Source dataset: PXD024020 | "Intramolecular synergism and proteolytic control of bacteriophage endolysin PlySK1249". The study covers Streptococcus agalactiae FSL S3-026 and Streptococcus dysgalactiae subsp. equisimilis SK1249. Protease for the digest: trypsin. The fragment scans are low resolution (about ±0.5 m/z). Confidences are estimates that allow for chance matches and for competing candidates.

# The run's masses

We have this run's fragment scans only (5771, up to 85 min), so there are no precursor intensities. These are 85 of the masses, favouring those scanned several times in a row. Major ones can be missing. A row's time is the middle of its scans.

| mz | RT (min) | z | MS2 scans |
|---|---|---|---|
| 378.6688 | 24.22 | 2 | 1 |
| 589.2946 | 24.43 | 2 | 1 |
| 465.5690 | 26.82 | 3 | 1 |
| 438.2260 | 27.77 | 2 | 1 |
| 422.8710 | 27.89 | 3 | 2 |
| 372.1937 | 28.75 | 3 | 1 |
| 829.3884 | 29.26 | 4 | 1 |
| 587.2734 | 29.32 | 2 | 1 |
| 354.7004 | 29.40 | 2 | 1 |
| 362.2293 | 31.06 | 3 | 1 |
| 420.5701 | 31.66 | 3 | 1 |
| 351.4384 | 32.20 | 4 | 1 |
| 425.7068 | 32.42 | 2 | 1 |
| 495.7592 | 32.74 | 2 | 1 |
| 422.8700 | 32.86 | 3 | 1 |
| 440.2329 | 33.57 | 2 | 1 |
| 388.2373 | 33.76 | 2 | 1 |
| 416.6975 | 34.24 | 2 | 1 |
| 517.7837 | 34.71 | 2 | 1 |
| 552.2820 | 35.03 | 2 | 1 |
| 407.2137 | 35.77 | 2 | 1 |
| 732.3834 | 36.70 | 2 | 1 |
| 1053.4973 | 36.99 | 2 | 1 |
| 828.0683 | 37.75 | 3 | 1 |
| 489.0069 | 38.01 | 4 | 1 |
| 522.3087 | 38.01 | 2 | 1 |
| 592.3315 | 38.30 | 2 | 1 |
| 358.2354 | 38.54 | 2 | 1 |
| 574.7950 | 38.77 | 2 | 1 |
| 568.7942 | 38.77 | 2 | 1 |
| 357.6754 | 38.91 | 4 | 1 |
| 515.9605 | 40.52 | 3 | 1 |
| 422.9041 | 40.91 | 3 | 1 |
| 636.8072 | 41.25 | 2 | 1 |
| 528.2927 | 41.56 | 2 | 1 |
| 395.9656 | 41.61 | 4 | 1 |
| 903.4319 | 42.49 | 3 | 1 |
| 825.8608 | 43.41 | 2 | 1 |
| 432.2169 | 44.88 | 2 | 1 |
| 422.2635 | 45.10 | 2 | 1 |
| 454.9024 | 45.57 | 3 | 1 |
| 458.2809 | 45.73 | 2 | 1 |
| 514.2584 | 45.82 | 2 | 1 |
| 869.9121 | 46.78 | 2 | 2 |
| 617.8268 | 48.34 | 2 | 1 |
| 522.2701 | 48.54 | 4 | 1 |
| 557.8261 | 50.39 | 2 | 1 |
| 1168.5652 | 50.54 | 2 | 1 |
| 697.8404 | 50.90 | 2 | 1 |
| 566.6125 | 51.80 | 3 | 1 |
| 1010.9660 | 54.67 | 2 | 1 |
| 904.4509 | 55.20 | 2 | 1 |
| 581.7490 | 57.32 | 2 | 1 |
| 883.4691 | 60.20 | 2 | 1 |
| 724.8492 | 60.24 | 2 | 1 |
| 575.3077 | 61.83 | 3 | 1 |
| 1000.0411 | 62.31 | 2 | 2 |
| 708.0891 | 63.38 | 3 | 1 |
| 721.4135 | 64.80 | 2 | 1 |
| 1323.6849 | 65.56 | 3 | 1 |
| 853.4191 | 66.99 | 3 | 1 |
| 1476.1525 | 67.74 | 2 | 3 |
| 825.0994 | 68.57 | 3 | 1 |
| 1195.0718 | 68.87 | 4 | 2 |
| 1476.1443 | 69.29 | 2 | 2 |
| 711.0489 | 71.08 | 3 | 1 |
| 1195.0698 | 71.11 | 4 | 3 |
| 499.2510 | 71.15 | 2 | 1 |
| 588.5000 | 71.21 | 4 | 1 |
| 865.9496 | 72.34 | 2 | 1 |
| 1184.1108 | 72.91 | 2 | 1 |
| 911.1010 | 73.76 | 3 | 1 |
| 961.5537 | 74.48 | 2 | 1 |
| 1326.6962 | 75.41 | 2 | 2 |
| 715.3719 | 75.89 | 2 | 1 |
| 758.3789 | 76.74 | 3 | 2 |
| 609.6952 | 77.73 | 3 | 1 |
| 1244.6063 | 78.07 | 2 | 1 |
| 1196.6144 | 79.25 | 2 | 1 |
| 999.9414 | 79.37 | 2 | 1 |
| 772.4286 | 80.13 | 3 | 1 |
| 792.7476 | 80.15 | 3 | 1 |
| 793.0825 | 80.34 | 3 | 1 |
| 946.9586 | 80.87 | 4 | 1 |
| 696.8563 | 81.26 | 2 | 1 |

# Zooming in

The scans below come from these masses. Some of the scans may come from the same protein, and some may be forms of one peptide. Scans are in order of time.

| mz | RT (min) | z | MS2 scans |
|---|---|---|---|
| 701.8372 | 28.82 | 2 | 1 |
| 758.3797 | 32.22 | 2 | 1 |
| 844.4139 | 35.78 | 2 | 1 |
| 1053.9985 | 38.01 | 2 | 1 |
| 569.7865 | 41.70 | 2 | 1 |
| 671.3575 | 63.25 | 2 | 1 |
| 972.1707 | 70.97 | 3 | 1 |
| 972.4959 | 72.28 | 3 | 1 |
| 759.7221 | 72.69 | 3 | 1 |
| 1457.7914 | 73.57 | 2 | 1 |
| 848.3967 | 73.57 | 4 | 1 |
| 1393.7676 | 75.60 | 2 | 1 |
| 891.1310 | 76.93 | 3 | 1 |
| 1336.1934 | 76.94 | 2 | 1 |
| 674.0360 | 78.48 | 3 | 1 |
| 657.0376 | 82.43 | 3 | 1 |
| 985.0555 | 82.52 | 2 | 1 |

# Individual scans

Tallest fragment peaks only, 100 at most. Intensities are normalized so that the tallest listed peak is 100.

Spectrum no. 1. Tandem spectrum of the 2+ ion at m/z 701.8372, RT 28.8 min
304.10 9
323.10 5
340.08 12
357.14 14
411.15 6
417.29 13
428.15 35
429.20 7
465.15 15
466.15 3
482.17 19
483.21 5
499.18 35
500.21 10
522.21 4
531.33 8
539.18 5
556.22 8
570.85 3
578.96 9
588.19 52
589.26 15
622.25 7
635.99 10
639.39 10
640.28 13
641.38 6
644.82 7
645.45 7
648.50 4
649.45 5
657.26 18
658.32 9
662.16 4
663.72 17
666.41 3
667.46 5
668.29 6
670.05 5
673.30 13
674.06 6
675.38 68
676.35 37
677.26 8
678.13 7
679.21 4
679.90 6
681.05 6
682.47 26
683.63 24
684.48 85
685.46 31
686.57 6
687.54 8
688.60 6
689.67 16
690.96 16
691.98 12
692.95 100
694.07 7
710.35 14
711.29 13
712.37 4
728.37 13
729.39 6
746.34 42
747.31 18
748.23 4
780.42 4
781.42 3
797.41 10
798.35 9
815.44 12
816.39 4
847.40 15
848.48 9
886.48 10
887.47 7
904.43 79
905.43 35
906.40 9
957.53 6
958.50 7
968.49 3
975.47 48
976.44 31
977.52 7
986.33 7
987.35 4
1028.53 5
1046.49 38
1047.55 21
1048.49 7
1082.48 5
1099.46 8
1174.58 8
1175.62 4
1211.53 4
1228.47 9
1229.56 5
Candidate: NNQAAGTASGNLER (prob. 99%)
Source protein: Mid-cell-anchored protein Z (mapZ, A0A0H1UCY4)
Explained peaks: 692.95 precursor-H2O++; 904.43 y9; 675.38 y6; 588.19 y5; 975.47 y10; 746.34 y7; 1046.49 y11; 676.35 y6 iso1; 499.18 b5; 428.15 b4; 905.43 y9 iso1; 976.44 y10 iso1; 1047.55 y11 iso1; 482.17 b5-NH3; 747.31 y7 iso1; 657.26 b7; 847.40 y8; 589.26 y5 iso1; 710.35 b8-H2O; 357.14 b3; 728.37 b8 or y7-H2O; 417.29 y3; 640.28 b7-NH3; 340.08 b3-NH3; 815.44 b9; 500.21 b5 iso1; 797.41 b9-H2O; 848.48 y8 iso1; 1228.47 b13; 304.10 y2; 1174.58 y12; 556.22 b6; 1099.46 b12; 531.33 y4; 429.20 b4 iso1; 986.33 b11; 644.82 y13++; 641.38 b7-NH3 iso1; 957.53 y10-H2O; 411.15 b4-NH3; 539.18 b6-NH3; 1082.48 b12-NH3; 1028.53 y11-H2O; 1229.56 b13 iso1; 483.21 b5-NH3 iso1; 1211.53 b13-NH3; 816.39 b9 iso1; 987.35 b11 iso1; 1175.62 y12 iso1

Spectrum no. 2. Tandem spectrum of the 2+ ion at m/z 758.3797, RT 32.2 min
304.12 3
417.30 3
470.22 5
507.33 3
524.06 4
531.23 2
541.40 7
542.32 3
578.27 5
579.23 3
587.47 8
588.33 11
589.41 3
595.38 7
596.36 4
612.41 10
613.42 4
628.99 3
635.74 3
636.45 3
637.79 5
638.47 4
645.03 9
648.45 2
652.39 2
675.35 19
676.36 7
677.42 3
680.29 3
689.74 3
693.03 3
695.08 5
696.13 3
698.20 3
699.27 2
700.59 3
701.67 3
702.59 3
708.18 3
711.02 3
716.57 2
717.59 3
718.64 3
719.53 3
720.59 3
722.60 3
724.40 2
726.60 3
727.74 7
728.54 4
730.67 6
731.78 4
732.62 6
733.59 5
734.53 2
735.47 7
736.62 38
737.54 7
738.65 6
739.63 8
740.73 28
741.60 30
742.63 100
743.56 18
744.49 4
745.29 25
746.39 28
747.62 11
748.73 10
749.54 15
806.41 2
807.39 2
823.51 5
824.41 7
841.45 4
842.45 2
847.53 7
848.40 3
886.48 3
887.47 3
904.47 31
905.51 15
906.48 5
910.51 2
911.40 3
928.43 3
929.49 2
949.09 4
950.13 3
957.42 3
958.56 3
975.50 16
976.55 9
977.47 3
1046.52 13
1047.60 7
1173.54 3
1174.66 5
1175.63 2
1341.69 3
Relative to scan 1, the neutral mass is about 113.08 Da heavier. Shared peaks include scan 1's y6, y7, y8, y9, y10, y11, y12 and y13++. Moved by the same mass: scan 1's b3 to 470.22 (b4 here), b5 to 612.41 (b6 here), b9 to 928.43 (b10 here), b13 to 1341.69 (b14 here).
Candidate: INNQAAGTASGNLER (prob. 99%)
Source protein: Mid-cell-anchored protein Z (mapZ, A0A0H1UCY4)
Explained peaks: 904.47 y9; 746.39 y7; 675.35 y6; 975.50 y10; 749.54 precursor-H2O++; 905.51 y9 iso1; 1046.52 y11; 588.33 y5; 612.41 b6; 645.03 y13++; 976.55 y10 iso1; 676.36 y6 iso1; 1047.60 y11 iso1; 824.41 b9-NH3; 595.38 b6-NH3; 847.53 y8; 823.51 b9-H2O; 470.22 b4; 1174.66 y12; 613.42 b6 iso1; 841.45 b9; 887.47 y9-NH3; 417.30 y3; 1341.69 b14; 886.48 y9-H2O; 848.40 y8 iso1; 928.43 b10; 589.41 y5 iso1; 304.12 y2; 911.40 b10-NH3; 842.45 b9 iso1; 910.51 b10-H2O; 1175.63 y12 iso1; 652.39 b7-NH3; 531.23 y4

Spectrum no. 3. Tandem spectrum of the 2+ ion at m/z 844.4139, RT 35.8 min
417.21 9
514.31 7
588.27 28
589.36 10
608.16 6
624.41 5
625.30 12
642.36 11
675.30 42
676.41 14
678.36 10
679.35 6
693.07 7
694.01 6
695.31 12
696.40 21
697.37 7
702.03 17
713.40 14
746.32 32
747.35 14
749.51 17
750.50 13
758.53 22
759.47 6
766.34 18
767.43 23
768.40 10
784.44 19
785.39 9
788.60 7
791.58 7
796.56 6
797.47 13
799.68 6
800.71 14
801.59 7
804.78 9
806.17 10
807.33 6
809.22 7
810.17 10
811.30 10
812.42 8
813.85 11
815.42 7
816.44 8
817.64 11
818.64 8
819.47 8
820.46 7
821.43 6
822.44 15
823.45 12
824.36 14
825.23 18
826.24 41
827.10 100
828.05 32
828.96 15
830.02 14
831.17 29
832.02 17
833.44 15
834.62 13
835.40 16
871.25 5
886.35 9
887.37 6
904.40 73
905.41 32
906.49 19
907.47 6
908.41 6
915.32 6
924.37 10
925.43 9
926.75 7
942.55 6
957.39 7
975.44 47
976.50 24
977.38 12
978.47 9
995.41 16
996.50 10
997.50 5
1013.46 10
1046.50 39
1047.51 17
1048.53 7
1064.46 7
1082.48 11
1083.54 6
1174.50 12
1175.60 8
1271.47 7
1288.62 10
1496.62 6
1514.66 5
Compared with scan 2, the neutral mass is about 172.07 Da heavier. Shared peaks include scan 2's y3, y5, y6, y7, y9, y10, y11 and y12. Shifted by that mass: scan 2's b4 to 642.36 (b6 here), b6 to 784.44 (b8 here), b9 to 1013.46 (b11 here).
Candidate: ATINNQAAGTASGNLER (prob. 90%)
Source protein: Mid-cell-anchored protein Z (mapZ, A0A0H1UCY4)
Explained peaks: 904.40 y9; 975.44 y10; 675.30 y6; 1046.50 y11; 905.41 y9 iso1; 746.32 y7; 588.27 y5; 976.50 y10 iso1; 758.53 y15++; 784.44 b8; 766.34 b8-H2O; 702.03 y14++; 1047.51 y11 iso1; 995.41 b11-H2O; 835.40 precursor-H2O++; 676.41 y6 iso1; 713.40 b7; 824.36 b9-NH3; 747.35 y7 iso1; 1174.50 y12; 625.30 b6-NH3; 695.31 b7-H2O; 642.36 b6; 1082.48 b12-H2O; 1013.46 b11; 589.36 y5 iso1; 1288.62 y13; 924.37 b10-H2O; 996.50 b11-H2O iso1; 785.39 b8 iso1; 417.21 y3; 1175.60 y12 iso1; 957.39 y10-H2O; 942.55 b10; 1496.62 b16-NH3; 624.41 b6-H2O

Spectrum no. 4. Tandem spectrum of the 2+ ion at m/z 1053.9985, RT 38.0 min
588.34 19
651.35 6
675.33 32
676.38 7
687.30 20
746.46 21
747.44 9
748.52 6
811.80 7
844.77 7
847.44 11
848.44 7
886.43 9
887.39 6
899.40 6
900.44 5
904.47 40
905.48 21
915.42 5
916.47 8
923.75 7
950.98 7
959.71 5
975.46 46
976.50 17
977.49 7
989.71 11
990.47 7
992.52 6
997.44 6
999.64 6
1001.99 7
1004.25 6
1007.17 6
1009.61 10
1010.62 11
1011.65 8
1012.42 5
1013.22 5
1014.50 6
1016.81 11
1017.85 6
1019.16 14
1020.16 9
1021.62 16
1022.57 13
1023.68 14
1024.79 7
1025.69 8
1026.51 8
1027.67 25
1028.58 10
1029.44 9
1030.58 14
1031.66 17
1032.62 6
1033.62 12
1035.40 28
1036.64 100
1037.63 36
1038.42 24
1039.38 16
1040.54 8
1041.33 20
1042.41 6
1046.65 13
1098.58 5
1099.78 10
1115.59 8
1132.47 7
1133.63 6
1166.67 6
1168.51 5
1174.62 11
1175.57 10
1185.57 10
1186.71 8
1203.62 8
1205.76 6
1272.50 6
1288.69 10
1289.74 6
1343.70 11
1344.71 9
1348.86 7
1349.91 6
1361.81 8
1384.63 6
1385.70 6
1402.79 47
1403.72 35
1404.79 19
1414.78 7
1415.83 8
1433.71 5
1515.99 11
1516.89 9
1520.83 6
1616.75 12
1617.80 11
Relative to scan 3, the neutral mass is about 419.17 Da heavier. The peaks in common include that scan's y5, y6, y7, y9, y10, y11, y12 and y13. Shifted by that mass: that scan's b7 to 1132.47 (b12 here), b8 to 1203.62 (b13 here).
Candidate: SSSSAATINNQAAGTASGNLER (prob. 90%)
Source protein: Mid-cell-anchored protein Z (mapZ, A0A0H1UCY4)
Explained peaks: 1402.79 y14; 975.46 y10; 904.47 y9; 1403.72 y14 iso1; 675.33 y6; 746.46 y7; 687.30 b8-H2O; 588.34 y5; 976.50 y10 iso1; 1046.65 y11; 1616.75 y16; 847.44 y8; 1174.62 y12; 1343.70 b15-H2O; 1617.80 y16 iso1; 1010.62 y21++; 1175.57 y12 iso1; 1185.57 b13-H2O; 1288.69 y13; 747.44 y7 iso1; 886.43 y9-H2O; 1344.71 b15-H2O iso1; 1186.71 b13-H2O iso1; 1115.59 b12-NH3; 1203.62 b13; 916.47 b10-NH3; 1132.47 b12; 676.38 y6 iso1; 1414.78 b16-H2O; 848.44 y8 iso1; 1385.70 y14-NH3; 1133.63 b12 iso1; 1289.74 y13 iso1; 1384.63 y14-H2O; 915.42 b10-H2O

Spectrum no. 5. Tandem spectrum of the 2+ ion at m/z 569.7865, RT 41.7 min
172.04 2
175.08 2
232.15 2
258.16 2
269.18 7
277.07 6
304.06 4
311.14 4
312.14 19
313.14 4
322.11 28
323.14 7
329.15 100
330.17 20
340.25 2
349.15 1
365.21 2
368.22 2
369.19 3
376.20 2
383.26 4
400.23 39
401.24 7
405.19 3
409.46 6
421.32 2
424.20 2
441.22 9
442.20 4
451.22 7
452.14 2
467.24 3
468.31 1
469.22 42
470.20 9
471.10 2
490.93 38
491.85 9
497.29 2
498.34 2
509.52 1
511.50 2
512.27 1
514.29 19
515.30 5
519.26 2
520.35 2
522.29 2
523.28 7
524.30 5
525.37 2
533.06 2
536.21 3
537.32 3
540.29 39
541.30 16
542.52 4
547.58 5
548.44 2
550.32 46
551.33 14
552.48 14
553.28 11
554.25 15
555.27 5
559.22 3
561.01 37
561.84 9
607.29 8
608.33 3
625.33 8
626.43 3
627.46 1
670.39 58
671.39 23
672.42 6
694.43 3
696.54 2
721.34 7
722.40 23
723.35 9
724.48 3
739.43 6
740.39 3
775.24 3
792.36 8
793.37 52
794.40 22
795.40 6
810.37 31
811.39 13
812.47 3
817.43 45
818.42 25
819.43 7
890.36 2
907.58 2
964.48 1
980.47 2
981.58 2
Candidate: TGYFVGNAPGR (prob. 99%)
Source protein: Mid-cell-anchored protein Z (mapZ, A0A0H1UCY4)
Explained peaks: 329.15 y3; 670.39 y7; 793.37 b8-NH3; 550.32 b5-H2O; 817.43 y8; 469.22 b4; 400.23 y4; 490.93 y9++; 561.01 precursor-H2O++; 810.37 b8; 322.11 b3; 818.42 y8 iso1; 722.40 b7-NH3; 671.39 y7 iso1; 794.40 b8-NH3 iso1; 514.29 y5; 312.14 y3-NH3; 554.25 y6-NH3; 551.33 b5-H2O iso1; 811.39 b8 iso1; 470.20 b4 iso1; 441.22 a4; 723.35 b7-NH3 iso1; 625.33 b6; 607.29 b6-H2O; 792.36 b8-H2O; 401.24 y4 iso1; 451.22 b4-H2O; 721.34 b7-H2O; 739.43 b7; 555.27 y6-NH3 iso1; 515.30 y5 iso1; 311.14 y3-H2O; 383.26 y4-NH3; 304.06 b3-H2O; 608.33 b6-H2O iso1; 626.43 b6 iso1; 740.39 b7 iso1; 232.15 y2; 519.26 y10++; 452.14 b4-H2O iso1; 980.47 y9; 981.58 y9 iso1; 175.08 y1; 964.48 b10

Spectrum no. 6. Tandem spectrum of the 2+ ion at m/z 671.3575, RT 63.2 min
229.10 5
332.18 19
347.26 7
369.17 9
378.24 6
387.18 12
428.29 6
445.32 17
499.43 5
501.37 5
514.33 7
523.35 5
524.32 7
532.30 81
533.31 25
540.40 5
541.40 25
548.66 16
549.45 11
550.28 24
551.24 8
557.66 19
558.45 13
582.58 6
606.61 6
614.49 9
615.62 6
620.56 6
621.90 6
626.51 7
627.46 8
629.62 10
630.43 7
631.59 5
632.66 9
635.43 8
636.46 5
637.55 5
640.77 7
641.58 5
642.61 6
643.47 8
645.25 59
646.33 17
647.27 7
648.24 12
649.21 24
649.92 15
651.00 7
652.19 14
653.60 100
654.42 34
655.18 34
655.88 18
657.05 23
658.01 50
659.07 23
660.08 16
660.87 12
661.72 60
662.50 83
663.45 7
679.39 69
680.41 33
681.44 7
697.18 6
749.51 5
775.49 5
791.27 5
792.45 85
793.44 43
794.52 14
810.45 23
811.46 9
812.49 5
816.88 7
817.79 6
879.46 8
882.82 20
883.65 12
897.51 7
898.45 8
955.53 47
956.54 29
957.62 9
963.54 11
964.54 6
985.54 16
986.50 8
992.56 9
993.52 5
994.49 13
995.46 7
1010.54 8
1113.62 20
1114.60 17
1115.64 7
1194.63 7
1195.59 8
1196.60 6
Candidate: LDGTYLFSINAK (prob. 99%)
Source protein: Mid-cell-anchored protein Z (mapZ, A0A0H1UCY4)
Explained peaks: 792.45 y7; 662.50 precursor-H2O++; 532.30 y5; 679.39 y6; 645.25 b6-H2O; 955.53 y8; 793.44 y7 iso1; 680.41 y6 iso1; 956.54 y8 iso1; 533.31 y5 iso1; 550.28 b5; 810.45 b7; 1113.62 y10; 332.18 y3; 646.33 b6-H2O iso1; 445.32 y4; 1114.60 y10 iso1; 387.18 b4; 811.46 b7 iso1; 369.17 b4-H2O; 992.56 b9-H2O; 879.46 b8-H2O; 551.24 b5 iso1; 1010.54 b9; 1195.59 b11; 897.51 b8; 514.33 y5-H2O; 428.29 y4-NH3; 1196.60 b11 iso1; 775.49 y7-NH3; 229.10 b2; 993.52 b9-H2O iso1

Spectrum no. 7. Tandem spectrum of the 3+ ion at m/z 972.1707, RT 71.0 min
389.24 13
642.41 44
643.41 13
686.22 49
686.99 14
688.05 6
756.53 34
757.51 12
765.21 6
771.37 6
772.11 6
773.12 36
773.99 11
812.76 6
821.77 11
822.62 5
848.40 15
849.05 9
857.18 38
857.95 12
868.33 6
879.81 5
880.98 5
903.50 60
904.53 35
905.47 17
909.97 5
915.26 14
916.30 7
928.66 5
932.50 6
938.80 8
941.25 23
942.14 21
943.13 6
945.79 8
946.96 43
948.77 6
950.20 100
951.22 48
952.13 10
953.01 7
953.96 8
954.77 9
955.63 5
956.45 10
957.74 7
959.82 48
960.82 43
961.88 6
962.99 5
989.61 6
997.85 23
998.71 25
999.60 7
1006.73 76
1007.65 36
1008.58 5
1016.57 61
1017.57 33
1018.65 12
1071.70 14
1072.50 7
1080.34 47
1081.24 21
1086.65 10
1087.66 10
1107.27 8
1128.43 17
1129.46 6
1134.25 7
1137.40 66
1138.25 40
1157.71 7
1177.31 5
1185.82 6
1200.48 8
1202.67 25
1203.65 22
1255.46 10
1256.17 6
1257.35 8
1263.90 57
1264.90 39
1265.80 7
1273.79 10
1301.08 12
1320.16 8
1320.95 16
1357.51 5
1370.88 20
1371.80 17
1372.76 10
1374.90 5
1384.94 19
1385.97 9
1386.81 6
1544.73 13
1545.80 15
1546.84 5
Candidate: SRVPYNNAAIADTGNPAWIFNPGVLEK (prob. 99%)
Source protein: Mid-cell-anchored protein Z (mapZ, A0A0H1UCY4)
Explained peaks: 950.20 b18++; 1006.73 b19++; 1137.40 b21++; 1016.57 y9; 903.50 y8; 1263.90 b24++; 1080.34 b20++; 642.41 y6; 857.18 b17++; 773.12 b15++; 904.53 y8 iso1; 756.53 y7; 1017.57 y9 iso1; 1202.67 y10; 1203.65 y10 iso1; 1370.88 y12; 1384.94 b26++; 1371.80 y12 iso1; 848.40 b17-NH3++ or b17-H2O++; 1545.80 b15 iso1; 915.26 y17++; 389.24 y3; 1544.73 b15; 643.41 y6 iso1; 757.51 y7 iso1; 821.77 b16++ or y15++; 1273.79 y11; 956.45 b9-NH3; 1086.65 b10; 1320.16 b25++; 1157.71 b11; 771.37 y14++

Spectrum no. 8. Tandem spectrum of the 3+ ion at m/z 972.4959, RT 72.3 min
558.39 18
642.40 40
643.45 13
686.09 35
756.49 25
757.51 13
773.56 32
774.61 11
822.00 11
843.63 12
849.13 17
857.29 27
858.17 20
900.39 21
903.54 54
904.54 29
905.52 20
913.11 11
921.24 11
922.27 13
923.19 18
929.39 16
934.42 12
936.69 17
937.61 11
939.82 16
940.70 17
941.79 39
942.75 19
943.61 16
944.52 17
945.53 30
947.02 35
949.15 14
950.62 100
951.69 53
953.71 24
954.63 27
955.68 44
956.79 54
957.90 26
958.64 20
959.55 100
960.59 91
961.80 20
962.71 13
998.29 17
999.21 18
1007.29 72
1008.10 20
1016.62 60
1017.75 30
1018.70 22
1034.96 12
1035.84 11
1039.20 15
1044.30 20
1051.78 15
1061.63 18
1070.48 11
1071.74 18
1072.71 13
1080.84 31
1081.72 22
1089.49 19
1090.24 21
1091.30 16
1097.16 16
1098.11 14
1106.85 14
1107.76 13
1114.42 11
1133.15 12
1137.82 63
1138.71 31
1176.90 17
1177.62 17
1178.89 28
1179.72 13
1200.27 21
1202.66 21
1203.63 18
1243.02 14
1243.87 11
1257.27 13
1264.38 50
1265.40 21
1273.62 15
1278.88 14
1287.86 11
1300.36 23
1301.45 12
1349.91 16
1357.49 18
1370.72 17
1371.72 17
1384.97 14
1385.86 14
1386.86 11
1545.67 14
Candidate: SRVPYNN(deam)AAIADTGNPAWIFNPGVLEK (prob. 40%) / SRVPYN(deam)NAAIADTGNPAWIFNPGVLEK (prob. 35%) / SRVPYNNAAIADTGN(deam)PAWIFNPGVLEK (prob. 5%)
Too few site-determining ions to place the modification firmly.
Source protein: Mid-cell-anchored protein Z (mapZ, A0A0H1UCY4), if the peptide is right
Explained peaks for the first candidate: 950.62 b18++; 1007.29 y19++ or b19++; 1137.82 b21++; 1016.62 y9; 903.54 y8; 1264.38 b24++; 642.40 y6; 686.09 y12++; 773.56 b15++; 1080.84 b20++; 1017.75 y9 iso1; 904.54 y8 iso1; 756.49 y7; 1202.66 y10; 1203.63 y10 iso1; 1371.72 y12 iso1; 1370.72 y12; 1273.62 b12 or y11; 1545.67 b15; 757.51 y7 iso1; 643.45 y6 iso1; 822.00 y15++ or b16++

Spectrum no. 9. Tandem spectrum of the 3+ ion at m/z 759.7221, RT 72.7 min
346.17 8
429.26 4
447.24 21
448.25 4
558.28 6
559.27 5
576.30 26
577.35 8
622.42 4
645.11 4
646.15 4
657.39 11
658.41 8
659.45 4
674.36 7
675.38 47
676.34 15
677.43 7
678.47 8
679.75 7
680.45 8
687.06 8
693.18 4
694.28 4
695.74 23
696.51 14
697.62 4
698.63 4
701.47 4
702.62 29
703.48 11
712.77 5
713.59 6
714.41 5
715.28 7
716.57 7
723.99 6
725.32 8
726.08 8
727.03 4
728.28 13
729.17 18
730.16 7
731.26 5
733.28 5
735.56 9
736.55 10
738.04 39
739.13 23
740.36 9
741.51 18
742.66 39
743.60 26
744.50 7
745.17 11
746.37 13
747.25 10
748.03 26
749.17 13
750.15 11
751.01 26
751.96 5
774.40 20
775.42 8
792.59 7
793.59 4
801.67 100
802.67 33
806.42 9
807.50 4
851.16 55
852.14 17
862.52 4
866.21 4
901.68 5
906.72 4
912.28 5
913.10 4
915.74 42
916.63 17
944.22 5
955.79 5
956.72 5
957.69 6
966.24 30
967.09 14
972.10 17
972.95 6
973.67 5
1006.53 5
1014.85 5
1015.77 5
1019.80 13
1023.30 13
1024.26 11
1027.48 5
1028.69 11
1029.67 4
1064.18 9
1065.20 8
Candidate: FVSLELLHEGYDVVVETNGR with an M+1 precursor (prob. 60%) / FVSLELLHEGYDVVVETN(deam)GR (prob. 35%)
The 1 Da shift has two readings: isotope or deamidation.
Source protein: Transcriptional regulatory protein DltR (arlR_1, A0AB38VHQ7)
Explained peaks for the first candidate: 801.67 b14++; 851.16 b15++ or y15++; 675.38 y6; 915.74 y16++ or b16++; 738.04 y13++; 966.24 b17++; 702.62 b12++; 576.30 y5 or b5; 447.24 y4 or b4; 774.40 y7; 972.10 y17++; 676.34 y6 iso1; 1023.30 b18++; 657.39 y6-H2O; 346.17 y3; 775.42 y7 iso1

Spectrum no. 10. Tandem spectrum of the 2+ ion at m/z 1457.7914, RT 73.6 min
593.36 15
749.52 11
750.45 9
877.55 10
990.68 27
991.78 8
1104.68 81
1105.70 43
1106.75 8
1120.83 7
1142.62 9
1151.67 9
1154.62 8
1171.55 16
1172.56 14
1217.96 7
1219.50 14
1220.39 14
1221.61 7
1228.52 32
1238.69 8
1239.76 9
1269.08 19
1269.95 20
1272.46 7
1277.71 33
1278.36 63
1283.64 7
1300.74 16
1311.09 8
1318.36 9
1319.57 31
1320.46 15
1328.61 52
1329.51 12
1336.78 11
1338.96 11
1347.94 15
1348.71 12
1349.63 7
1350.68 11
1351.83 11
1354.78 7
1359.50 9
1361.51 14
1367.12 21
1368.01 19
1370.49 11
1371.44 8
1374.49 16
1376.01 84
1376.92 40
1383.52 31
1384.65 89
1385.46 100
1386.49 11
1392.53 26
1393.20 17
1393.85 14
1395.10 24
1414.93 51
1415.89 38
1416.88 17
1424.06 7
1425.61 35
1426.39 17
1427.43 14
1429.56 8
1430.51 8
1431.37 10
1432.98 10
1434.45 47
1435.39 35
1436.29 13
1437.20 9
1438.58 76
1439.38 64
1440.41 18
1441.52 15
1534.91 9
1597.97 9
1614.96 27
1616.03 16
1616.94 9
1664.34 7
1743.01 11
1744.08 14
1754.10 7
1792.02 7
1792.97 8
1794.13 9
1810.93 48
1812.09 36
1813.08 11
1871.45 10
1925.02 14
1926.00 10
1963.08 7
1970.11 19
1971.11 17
Candidate: AITHAVGVQLNPNVTVQQVDQEIVTLQ (prob. 99%)
Source protein: Protein B (P09879)
Explained peaks: 1104.68 b11; 1414.93 b14; 1810.93 y16; 1105.70 b11 iso1; 1415.89 b14 iso1; 1812.09 y16 iso1; 1277.71 b24++; 990.68 b10; 1614.96 b16; 1970.11 b19; 1971.11 b19 iso1; 1616.03 b16 iso1; 1300.74 y11; 593.36 b6; 1925.02 y17; 1744.08 b17 iso1; 1743.01 b17; 749.52 b8; 1926.00 y17 iso1; 877.55 b9; 1794.13 y16-H2O iso1; 1597.97 b16-NH3; 991.78 b10 iso1; 1792.97 y16-H2O; 1154.62 y10-H2O; 1283.64 y11-NH3

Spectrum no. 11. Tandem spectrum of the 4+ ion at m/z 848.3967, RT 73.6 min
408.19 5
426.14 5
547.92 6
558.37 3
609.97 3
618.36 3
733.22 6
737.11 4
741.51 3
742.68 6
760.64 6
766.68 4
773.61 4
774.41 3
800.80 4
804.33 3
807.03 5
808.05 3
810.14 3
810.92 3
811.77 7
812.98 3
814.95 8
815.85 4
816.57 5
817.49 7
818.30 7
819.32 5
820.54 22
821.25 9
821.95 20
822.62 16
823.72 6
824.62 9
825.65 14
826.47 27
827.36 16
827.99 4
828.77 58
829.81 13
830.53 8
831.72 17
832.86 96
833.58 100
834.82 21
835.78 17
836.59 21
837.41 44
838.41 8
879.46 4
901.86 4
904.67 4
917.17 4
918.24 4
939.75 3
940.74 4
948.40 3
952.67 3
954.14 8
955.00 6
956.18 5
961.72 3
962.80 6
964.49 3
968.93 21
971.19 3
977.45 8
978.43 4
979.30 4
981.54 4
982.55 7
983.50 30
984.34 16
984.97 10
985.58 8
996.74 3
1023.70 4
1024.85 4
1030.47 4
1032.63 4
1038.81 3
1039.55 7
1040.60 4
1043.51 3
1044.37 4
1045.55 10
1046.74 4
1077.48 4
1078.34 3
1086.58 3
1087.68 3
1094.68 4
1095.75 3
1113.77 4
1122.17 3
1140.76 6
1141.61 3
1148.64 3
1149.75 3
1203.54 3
Candidate: no reliable match

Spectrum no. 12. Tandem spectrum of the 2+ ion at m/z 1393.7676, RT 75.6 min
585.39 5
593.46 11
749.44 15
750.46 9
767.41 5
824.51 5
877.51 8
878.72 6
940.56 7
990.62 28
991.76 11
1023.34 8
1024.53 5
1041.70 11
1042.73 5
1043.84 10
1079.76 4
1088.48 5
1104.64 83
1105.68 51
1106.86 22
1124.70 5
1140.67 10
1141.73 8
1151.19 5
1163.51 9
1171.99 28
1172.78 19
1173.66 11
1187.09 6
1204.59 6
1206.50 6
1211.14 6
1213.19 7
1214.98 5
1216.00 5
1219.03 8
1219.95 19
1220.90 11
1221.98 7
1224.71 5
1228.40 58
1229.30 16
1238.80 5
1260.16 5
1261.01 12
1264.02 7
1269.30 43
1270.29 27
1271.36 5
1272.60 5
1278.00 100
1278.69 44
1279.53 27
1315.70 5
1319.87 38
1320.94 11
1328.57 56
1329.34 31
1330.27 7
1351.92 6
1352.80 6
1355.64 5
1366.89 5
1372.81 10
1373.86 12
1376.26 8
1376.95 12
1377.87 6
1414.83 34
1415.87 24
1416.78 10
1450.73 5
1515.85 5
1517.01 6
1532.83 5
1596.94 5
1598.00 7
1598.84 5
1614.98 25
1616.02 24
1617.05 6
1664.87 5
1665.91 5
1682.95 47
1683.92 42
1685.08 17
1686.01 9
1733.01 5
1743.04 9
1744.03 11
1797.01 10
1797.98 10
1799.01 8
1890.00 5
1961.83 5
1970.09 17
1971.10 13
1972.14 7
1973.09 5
Against scan 10, the neutral mass is about 128.05 Da lighter. Recurring here: scan 10's b9, b10, b11, b14, b16, b17, b19 and b24++. Moved by the same mass: that scan's y16 to 1682.95 (y15 here), y17 to 1797.01 (y16 here).
Candidate: AITHAVGVQLNPNVTVQQVDQEIVTL (prob. 90%)
Source protein: Protein B (P09879)
Explained peaks: 1278.00 b24++; 1104.64 b11; 1228.40 b23++; 1328.57 b25++; 1105.68 b11 iso1; 1682.95 y15; 1683.92 y15 iso1; 1414.83 b14; 990.62 b10; 1614.98 b16; 1415.87 b14 iso1; 1616.02 b16 iso1; 1970.09 b19; 749.44 b8; 1971.10 b19 iso1; 991.76 b10 iso1; 593.46 b6; 1744.03 b17 iso1; 1797.01 y16; 1372.81 y12; 1797.98 y16 iso1; 750.46 b8 iso1; 1743.04 b17; 877.51 b9; 1598.00 b16-NH3; 1517.01 b15 iso1; 1515.85 b15; 1598.84 b16-NH3 iso1; 1664.87 y15-H2O; 1315.70 b13; 1596.94 b16-H2O

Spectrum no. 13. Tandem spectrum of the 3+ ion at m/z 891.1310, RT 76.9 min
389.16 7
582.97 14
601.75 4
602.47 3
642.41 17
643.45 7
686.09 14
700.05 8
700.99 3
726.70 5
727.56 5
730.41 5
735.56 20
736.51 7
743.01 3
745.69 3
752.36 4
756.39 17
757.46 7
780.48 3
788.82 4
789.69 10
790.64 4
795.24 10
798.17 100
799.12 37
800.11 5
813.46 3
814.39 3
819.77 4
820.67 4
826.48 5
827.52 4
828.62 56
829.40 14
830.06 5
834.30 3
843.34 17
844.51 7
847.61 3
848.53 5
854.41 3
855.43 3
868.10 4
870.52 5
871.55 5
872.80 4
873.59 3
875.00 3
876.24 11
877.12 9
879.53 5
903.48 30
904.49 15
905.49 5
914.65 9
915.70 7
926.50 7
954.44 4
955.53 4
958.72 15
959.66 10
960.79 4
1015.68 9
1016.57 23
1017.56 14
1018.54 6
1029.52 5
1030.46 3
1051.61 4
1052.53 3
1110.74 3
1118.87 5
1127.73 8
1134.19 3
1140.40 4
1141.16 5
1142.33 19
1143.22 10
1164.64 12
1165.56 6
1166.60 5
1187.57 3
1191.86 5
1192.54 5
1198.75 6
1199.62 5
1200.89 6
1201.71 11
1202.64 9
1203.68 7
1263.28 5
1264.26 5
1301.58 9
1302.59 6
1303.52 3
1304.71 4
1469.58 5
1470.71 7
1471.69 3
Against scan 7, this peptide measures about 243.12 Da lighter. The peaks in common include that scan's y3, y6, y7, y8, y9 and y10. Moved by the same mass, divided by the ion's charge: that scan's b10 to 843.34 (b8 here), b15 to 1301.58 (b13 here), b17++ to 735.56 (b15++ here), b18++ to 828.62 (b16++ here), b20++ to 958.72 (b18++ here).
Candidate: VPYNNAAIADTGNPAWIFNPGVLEK (prob. 90%)
Source protein: Mid-cell-anchored protein Z (mapZ, A0A0H1UCY4)
Explained peaks: 828.62 b16++; 903.48 y8; 1016.57 y9; 735.56 b15++; 1142.33 b22++; 642.41 y6; 756.39 y7; 843.34 b8; 958.72 b18++; 904.49 y8 iso1; 1017.56 y9 iso1; 686.09 y12++; 1202.64 y10; 1301.58 b13; 1015.68 b19++; 700.05 b14++; 757.46 y7 iso1; 1203.68 y10 iso1; 643.45 y6 iso1; 844.51 b8 iso1; 389.16 y3; 1302.59 b13 iso1; 1469.58 b15; 730.41 b7; 1029.52 b10; 879.53 y16++; 743.01 y13++; 1187.57 b12; 1030.46 b10 iso1

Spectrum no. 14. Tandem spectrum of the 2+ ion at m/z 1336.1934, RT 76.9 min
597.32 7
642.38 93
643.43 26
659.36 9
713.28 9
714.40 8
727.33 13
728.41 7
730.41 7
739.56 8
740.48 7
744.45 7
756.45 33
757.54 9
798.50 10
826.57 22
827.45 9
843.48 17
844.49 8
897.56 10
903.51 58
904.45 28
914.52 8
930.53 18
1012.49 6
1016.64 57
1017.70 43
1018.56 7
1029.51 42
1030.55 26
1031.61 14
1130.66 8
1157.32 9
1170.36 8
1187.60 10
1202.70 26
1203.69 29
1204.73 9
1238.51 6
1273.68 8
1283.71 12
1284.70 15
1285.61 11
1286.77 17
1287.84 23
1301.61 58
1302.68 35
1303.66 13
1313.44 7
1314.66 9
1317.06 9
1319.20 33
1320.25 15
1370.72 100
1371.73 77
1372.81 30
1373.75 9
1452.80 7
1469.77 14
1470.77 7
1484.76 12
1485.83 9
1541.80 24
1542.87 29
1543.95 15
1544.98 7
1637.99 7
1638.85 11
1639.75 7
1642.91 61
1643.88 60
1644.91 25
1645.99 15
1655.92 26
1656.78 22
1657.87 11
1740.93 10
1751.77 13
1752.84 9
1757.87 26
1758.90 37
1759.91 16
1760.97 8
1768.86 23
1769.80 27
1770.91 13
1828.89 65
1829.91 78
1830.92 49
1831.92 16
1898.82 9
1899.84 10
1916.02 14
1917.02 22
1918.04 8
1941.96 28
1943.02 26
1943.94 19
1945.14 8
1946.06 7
The same neutral mass as scan 13, at another charge and at about the same time. The peaks in common include scan 13's b12, b13, b15, y6, y7, y8, y9 and y10.
Candidate: VPYNNAAIADTGNPAWIFNPGVLEK (prob. 90%)
Source protein: Mid-cell-anchored protein Z (mapZ, A0A0H1UCY4)
Explained peaks: 1370.72 y12; 642.38 y6; 1829.91 y17 iso1; 1371.73 y12 iso1; 1828.89 y17; 1642.91 y15; 1643.88 y15 iso1; 903.51 y8; 1301.61 b13; 1016.64 y9; 1017.70 y9 iso1; 1029.51 b10; 1302.68 b13 iso1; 756.45 y7; 904.45 y8 iso1; 1941.96 y18; 1769.80 b17 iso1; 1202.70 y10; 643.43 y6 iso1; 1655.92 b16; 1030.55 b10 iso1; 1943.02 y18 iso1; 1757.87 y16; 1541.80 y14; 1768.86 b17; 1656.78 b16 iso1; 1286.77 y24++; 843.48 b8; 1469.77 b15; 1916.02 b18; 1751.77 b17-NH3; 1484.76 y13; 1638.85 b16-NH3; 1187.60 b12; 1740.93 a17 or y16-NH3; 659.36 b6; 713.28 b7-NH3; 1485.83 y13 iso1; 1752.84 b17-NH3 iso1; 757.54 y7 iso1; 1130.66 b11; 914.52 b9; 1273.68 y11; 844.49 b8 iso1; 1452.80 b15-NH3; 1639.75 b16-NH3 iso1; 1470.77 b15 iso1; 730.41 b7; 1012.49 b10-NH3

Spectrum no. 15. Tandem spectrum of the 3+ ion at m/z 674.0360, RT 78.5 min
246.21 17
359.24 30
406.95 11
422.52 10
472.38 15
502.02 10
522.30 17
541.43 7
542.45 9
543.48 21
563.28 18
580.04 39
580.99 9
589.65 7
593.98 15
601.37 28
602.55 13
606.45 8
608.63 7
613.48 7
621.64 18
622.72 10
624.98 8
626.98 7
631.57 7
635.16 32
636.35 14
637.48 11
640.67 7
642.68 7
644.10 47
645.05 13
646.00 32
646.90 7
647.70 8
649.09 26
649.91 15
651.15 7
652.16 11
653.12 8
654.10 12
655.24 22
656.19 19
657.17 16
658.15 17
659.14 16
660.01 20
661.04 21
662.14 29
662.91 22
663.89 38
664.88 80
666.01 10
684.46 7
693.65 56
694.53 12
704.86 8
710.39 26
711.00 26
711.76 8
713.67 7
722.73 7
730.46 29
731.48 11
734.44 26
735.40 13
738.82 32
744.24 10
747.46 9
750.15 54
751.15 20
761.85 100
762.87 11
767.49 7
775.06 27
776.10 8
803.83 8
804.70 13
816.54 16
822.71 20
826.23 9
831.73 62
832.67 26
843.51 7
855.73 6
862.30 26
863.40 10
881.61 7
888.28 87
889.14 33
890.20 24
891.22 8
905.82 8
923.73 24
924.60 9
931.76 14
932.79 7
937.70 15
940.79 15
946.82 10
Candidate: GADDYIVKPFAIEELLAR (prob. 90%)
Source protein: Transcriptional regulatory protein DltR (arlR_1, A0AB38VHQ7)
Explained peaks: 888.28 b16++; 831.73 y14++ or b15++; 693.65 y12++; 750.15 y13++; 644.10 y11++; 580.04 y10++; 635.16 b6; 646.00 b12++; 359.24 y3 or b4; 730.46 y6; 601.37 y5; 775.06 b14++; 862.30 b8; 710.39 b13++; 734.44 b7; 923.73 b17++; 246.21 y2; 522.30 b5 or y9-H2O++; 472.38 y4; 636.35 b6 iso1; 735.40 b7 iso1; 602.55 y5 iso1; 731.48 y6 iso1; 946.82 y16++; 863.40 b8 iso1; 589.65 b11++; 843.51 y7; 684.46 y12-H2O++

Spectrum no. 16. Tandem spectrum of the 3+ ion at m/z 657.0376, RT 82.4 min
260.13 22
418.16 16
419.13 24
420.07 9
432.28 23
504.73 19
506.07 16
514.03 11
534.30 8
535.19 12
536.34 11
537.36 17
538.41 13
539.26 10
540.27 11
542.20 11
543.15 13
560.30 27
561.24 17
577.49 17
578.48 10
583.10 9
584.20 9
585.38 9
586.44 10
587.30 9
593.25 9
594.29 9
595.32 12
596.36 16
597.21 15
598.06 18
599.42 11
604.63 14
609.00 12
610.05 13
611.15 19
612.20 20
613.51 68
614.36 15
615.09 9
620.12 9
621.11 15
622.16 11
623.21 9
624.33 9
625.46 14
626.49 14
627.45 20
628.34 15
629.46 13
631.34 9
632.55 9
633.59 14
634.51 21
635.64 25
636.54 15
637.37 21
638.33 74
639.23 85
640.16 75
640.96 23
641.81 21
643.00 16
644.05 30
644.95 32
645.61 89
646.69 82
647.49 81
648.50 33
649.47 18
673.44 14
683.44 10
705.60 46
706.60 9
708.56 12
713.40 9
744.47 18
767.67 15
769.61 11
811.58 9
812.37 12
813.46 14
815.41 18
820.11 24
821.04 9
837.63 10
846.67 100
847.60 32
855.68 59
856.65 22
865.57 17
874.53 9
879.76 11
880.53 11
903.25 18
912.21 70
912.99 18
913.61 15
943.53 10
Candidate: QVDQEIVTLQAALQTALK (prob. 90%)
Source protein: Protein B (P09879)
Explained peaks: 846.67 b16-H2O++; 912.21 b17++; 613.51 b11++; 855.68 b16++; 705.60 b13++; 560.30 y5; 820.11 b15++; 432.28 y4; 260.13 y2; 744.47 y7; 815.41 y8; 673.44 y6; 812.37 b7; 514.03 b9++; 769.61 b14++; 943.53 y9; 713.40 b6

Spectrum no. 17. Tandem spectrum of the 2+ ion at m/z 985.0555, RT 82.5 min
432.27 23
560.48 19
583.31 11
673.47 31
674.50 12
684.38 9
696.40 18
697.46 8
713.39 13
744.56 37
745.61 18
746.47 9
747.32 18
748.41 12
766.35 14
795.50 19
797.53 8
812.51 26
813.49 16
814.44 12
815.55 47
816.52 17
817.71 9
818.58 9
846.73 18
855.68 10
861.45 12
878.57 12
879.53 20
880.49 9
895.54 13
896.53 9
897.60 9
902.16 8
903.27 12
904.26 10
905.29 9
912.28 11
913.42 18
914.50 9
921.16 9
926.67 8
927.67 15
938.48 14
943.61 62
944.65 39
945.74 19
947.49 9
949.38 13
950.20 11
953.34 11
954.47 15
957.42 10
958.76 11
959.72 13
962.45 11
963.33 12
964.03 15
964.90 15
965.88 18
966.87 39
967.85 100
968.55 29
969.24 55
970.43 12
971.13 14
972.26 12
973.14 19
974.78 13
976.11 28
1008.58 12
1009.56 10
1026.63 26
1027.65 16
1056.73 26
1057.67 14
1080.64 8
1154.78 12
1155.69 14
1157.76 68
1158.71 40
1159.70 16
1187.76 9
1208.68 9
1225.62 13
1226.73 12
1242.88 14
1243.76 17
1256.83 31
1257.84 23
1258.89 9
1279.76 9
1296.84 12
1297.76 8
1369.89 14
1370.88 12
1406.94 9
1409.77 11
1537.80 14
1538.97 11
The same neutral mass as scan 16, in a different charge state and at about the same time. The peaks in common include scan 16's b6, b7, y4, y5, y6, y7, y8 and y9.
Candidate: QVDQEIVTLQAALQTALK (prob. 99%)
Source protein: Protein B (P09879)
Explained peaks: 1157.76 y11; 943.61 y9; 815.55 y8; 1158.71 y11 iso1; 944.65 y9 iso1; 744.56 y7; 1256.83 y12; 673.47 y6; 976.11 precursor-H2O++; 1056.73 y10; 1026.63 b9; 812.51 b7; 1257.84 y12 iso1; 432.27 y4; 560.48 y5; 795.50 b7-NH3; 913.42 b8; 696.40 b6-NH3; 745.61 y7 iso1; 816.52 y8 iso1; 1027.65 b9 iso1; 813.49 b7 iso1; 1537.80 b14; 1057.67 y10 iso1; 1369.89 y13; 713.39 b6; 1225.62 b11; 895.54 b8-H2O; 1008.58 b9-H2O; 1296.84 b12; 1226.73 b11 iso1; 674.50 y6 iso1; 1370.88 y13 iso1; 583.31 b5-NH3; 1538.97 b14 iso1; 1409.77 b13; 1208.68 b11-NH3; 914.50 b8 iso1; 921.16 y17++; 1279.76 b12-NH3; 1297.76 b12 iso1; 797.53 y8-H2O; 697.46 b6-NH3 iso1

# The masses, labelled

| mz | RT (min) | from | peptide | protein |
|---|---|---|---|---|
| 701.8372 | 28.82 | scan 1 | NNQAAGTASGNLER | mapZ |
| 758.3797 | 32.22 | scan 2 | INNQAAGTASGNLER | mapZ |
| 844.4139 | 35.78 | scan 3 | ATINNQAAGTASGNLER | mapZ |
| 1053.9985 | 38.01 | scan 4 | SSSSAATINNQAAGTASGNLER | mapZ |
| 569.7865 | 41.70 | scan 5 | TGYFVGNAPGR | mapZ |
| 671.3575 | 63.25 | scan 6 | LDGTYLFSINAK | mapZ |
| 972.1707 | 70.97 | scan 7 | SRVPYNNAAIADTGNPAWIFNPGVLEK | mapZ |
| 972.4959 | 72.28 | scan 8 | SRVPYNN(deam)AAIADTGNPAWIFNPGVLEK (only a guess) | mapZ, if the peptide is right |
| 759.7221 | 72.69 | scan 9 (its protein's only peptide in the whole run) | FVSLELLHEGYDVVVETNGR with an M+1 precursor (uncertain) | Transcriptional regulatory protein DltR (A0AB38VHQ7) (rests on one peptide) |
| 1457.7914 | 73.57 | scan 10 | AITHAVGVQLNPNVTVQQVDQEIVTLQ | Protein B (P09879) |
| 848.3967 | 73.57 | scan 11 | no label | - |
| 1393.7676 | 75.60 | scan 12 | AITHAVGVQLNPNVTVQQVDQEIVTL | Protein B (P09879) |
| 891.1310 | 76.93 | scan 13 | VPYNNAAIADTGNPAWIFNPGVLEK | mapZ |
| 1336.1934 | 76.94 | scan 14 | VPYNNAAIADTGNPAWIFNPGVLEK | mapZ |
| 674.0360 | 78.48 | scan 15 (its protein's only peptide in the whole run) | GADDYIVKPFAIEELLAR | Transcriptional regulatory protein DltR (A0AB38VHQ7) (rests on one peptide) |
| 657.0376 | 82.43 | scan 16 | QVDQEIVTLQAALQTALK | Protein B (P09879) |
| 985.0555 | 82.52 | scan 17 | QVDQEIVTLQAALQTALK | Protein B (P09879) |

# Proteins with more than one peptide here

- Scans 1, 2, 3, 4, 5, 6, 7, 13 and 14: 8 peptides of Mid-cell-anchored protein Z (mapZ, A0A0H1UCY4). These scans cover residues 382-403, 406-432 and 467-489 of its 495 residues. Scan 8 may belong here too.
- Scans 9 and 15: 2 peptides of Transcriptional regulatory protein DltR (arlR_1, A0AB38VHQ7). These scans cover residues 17-36 and 95-112 of its 229 residues.
- Scans 10, 12, 16 and 17: 3 peptides of Protein B (P09879). These scans cover residues 192-226 of its 226 residues.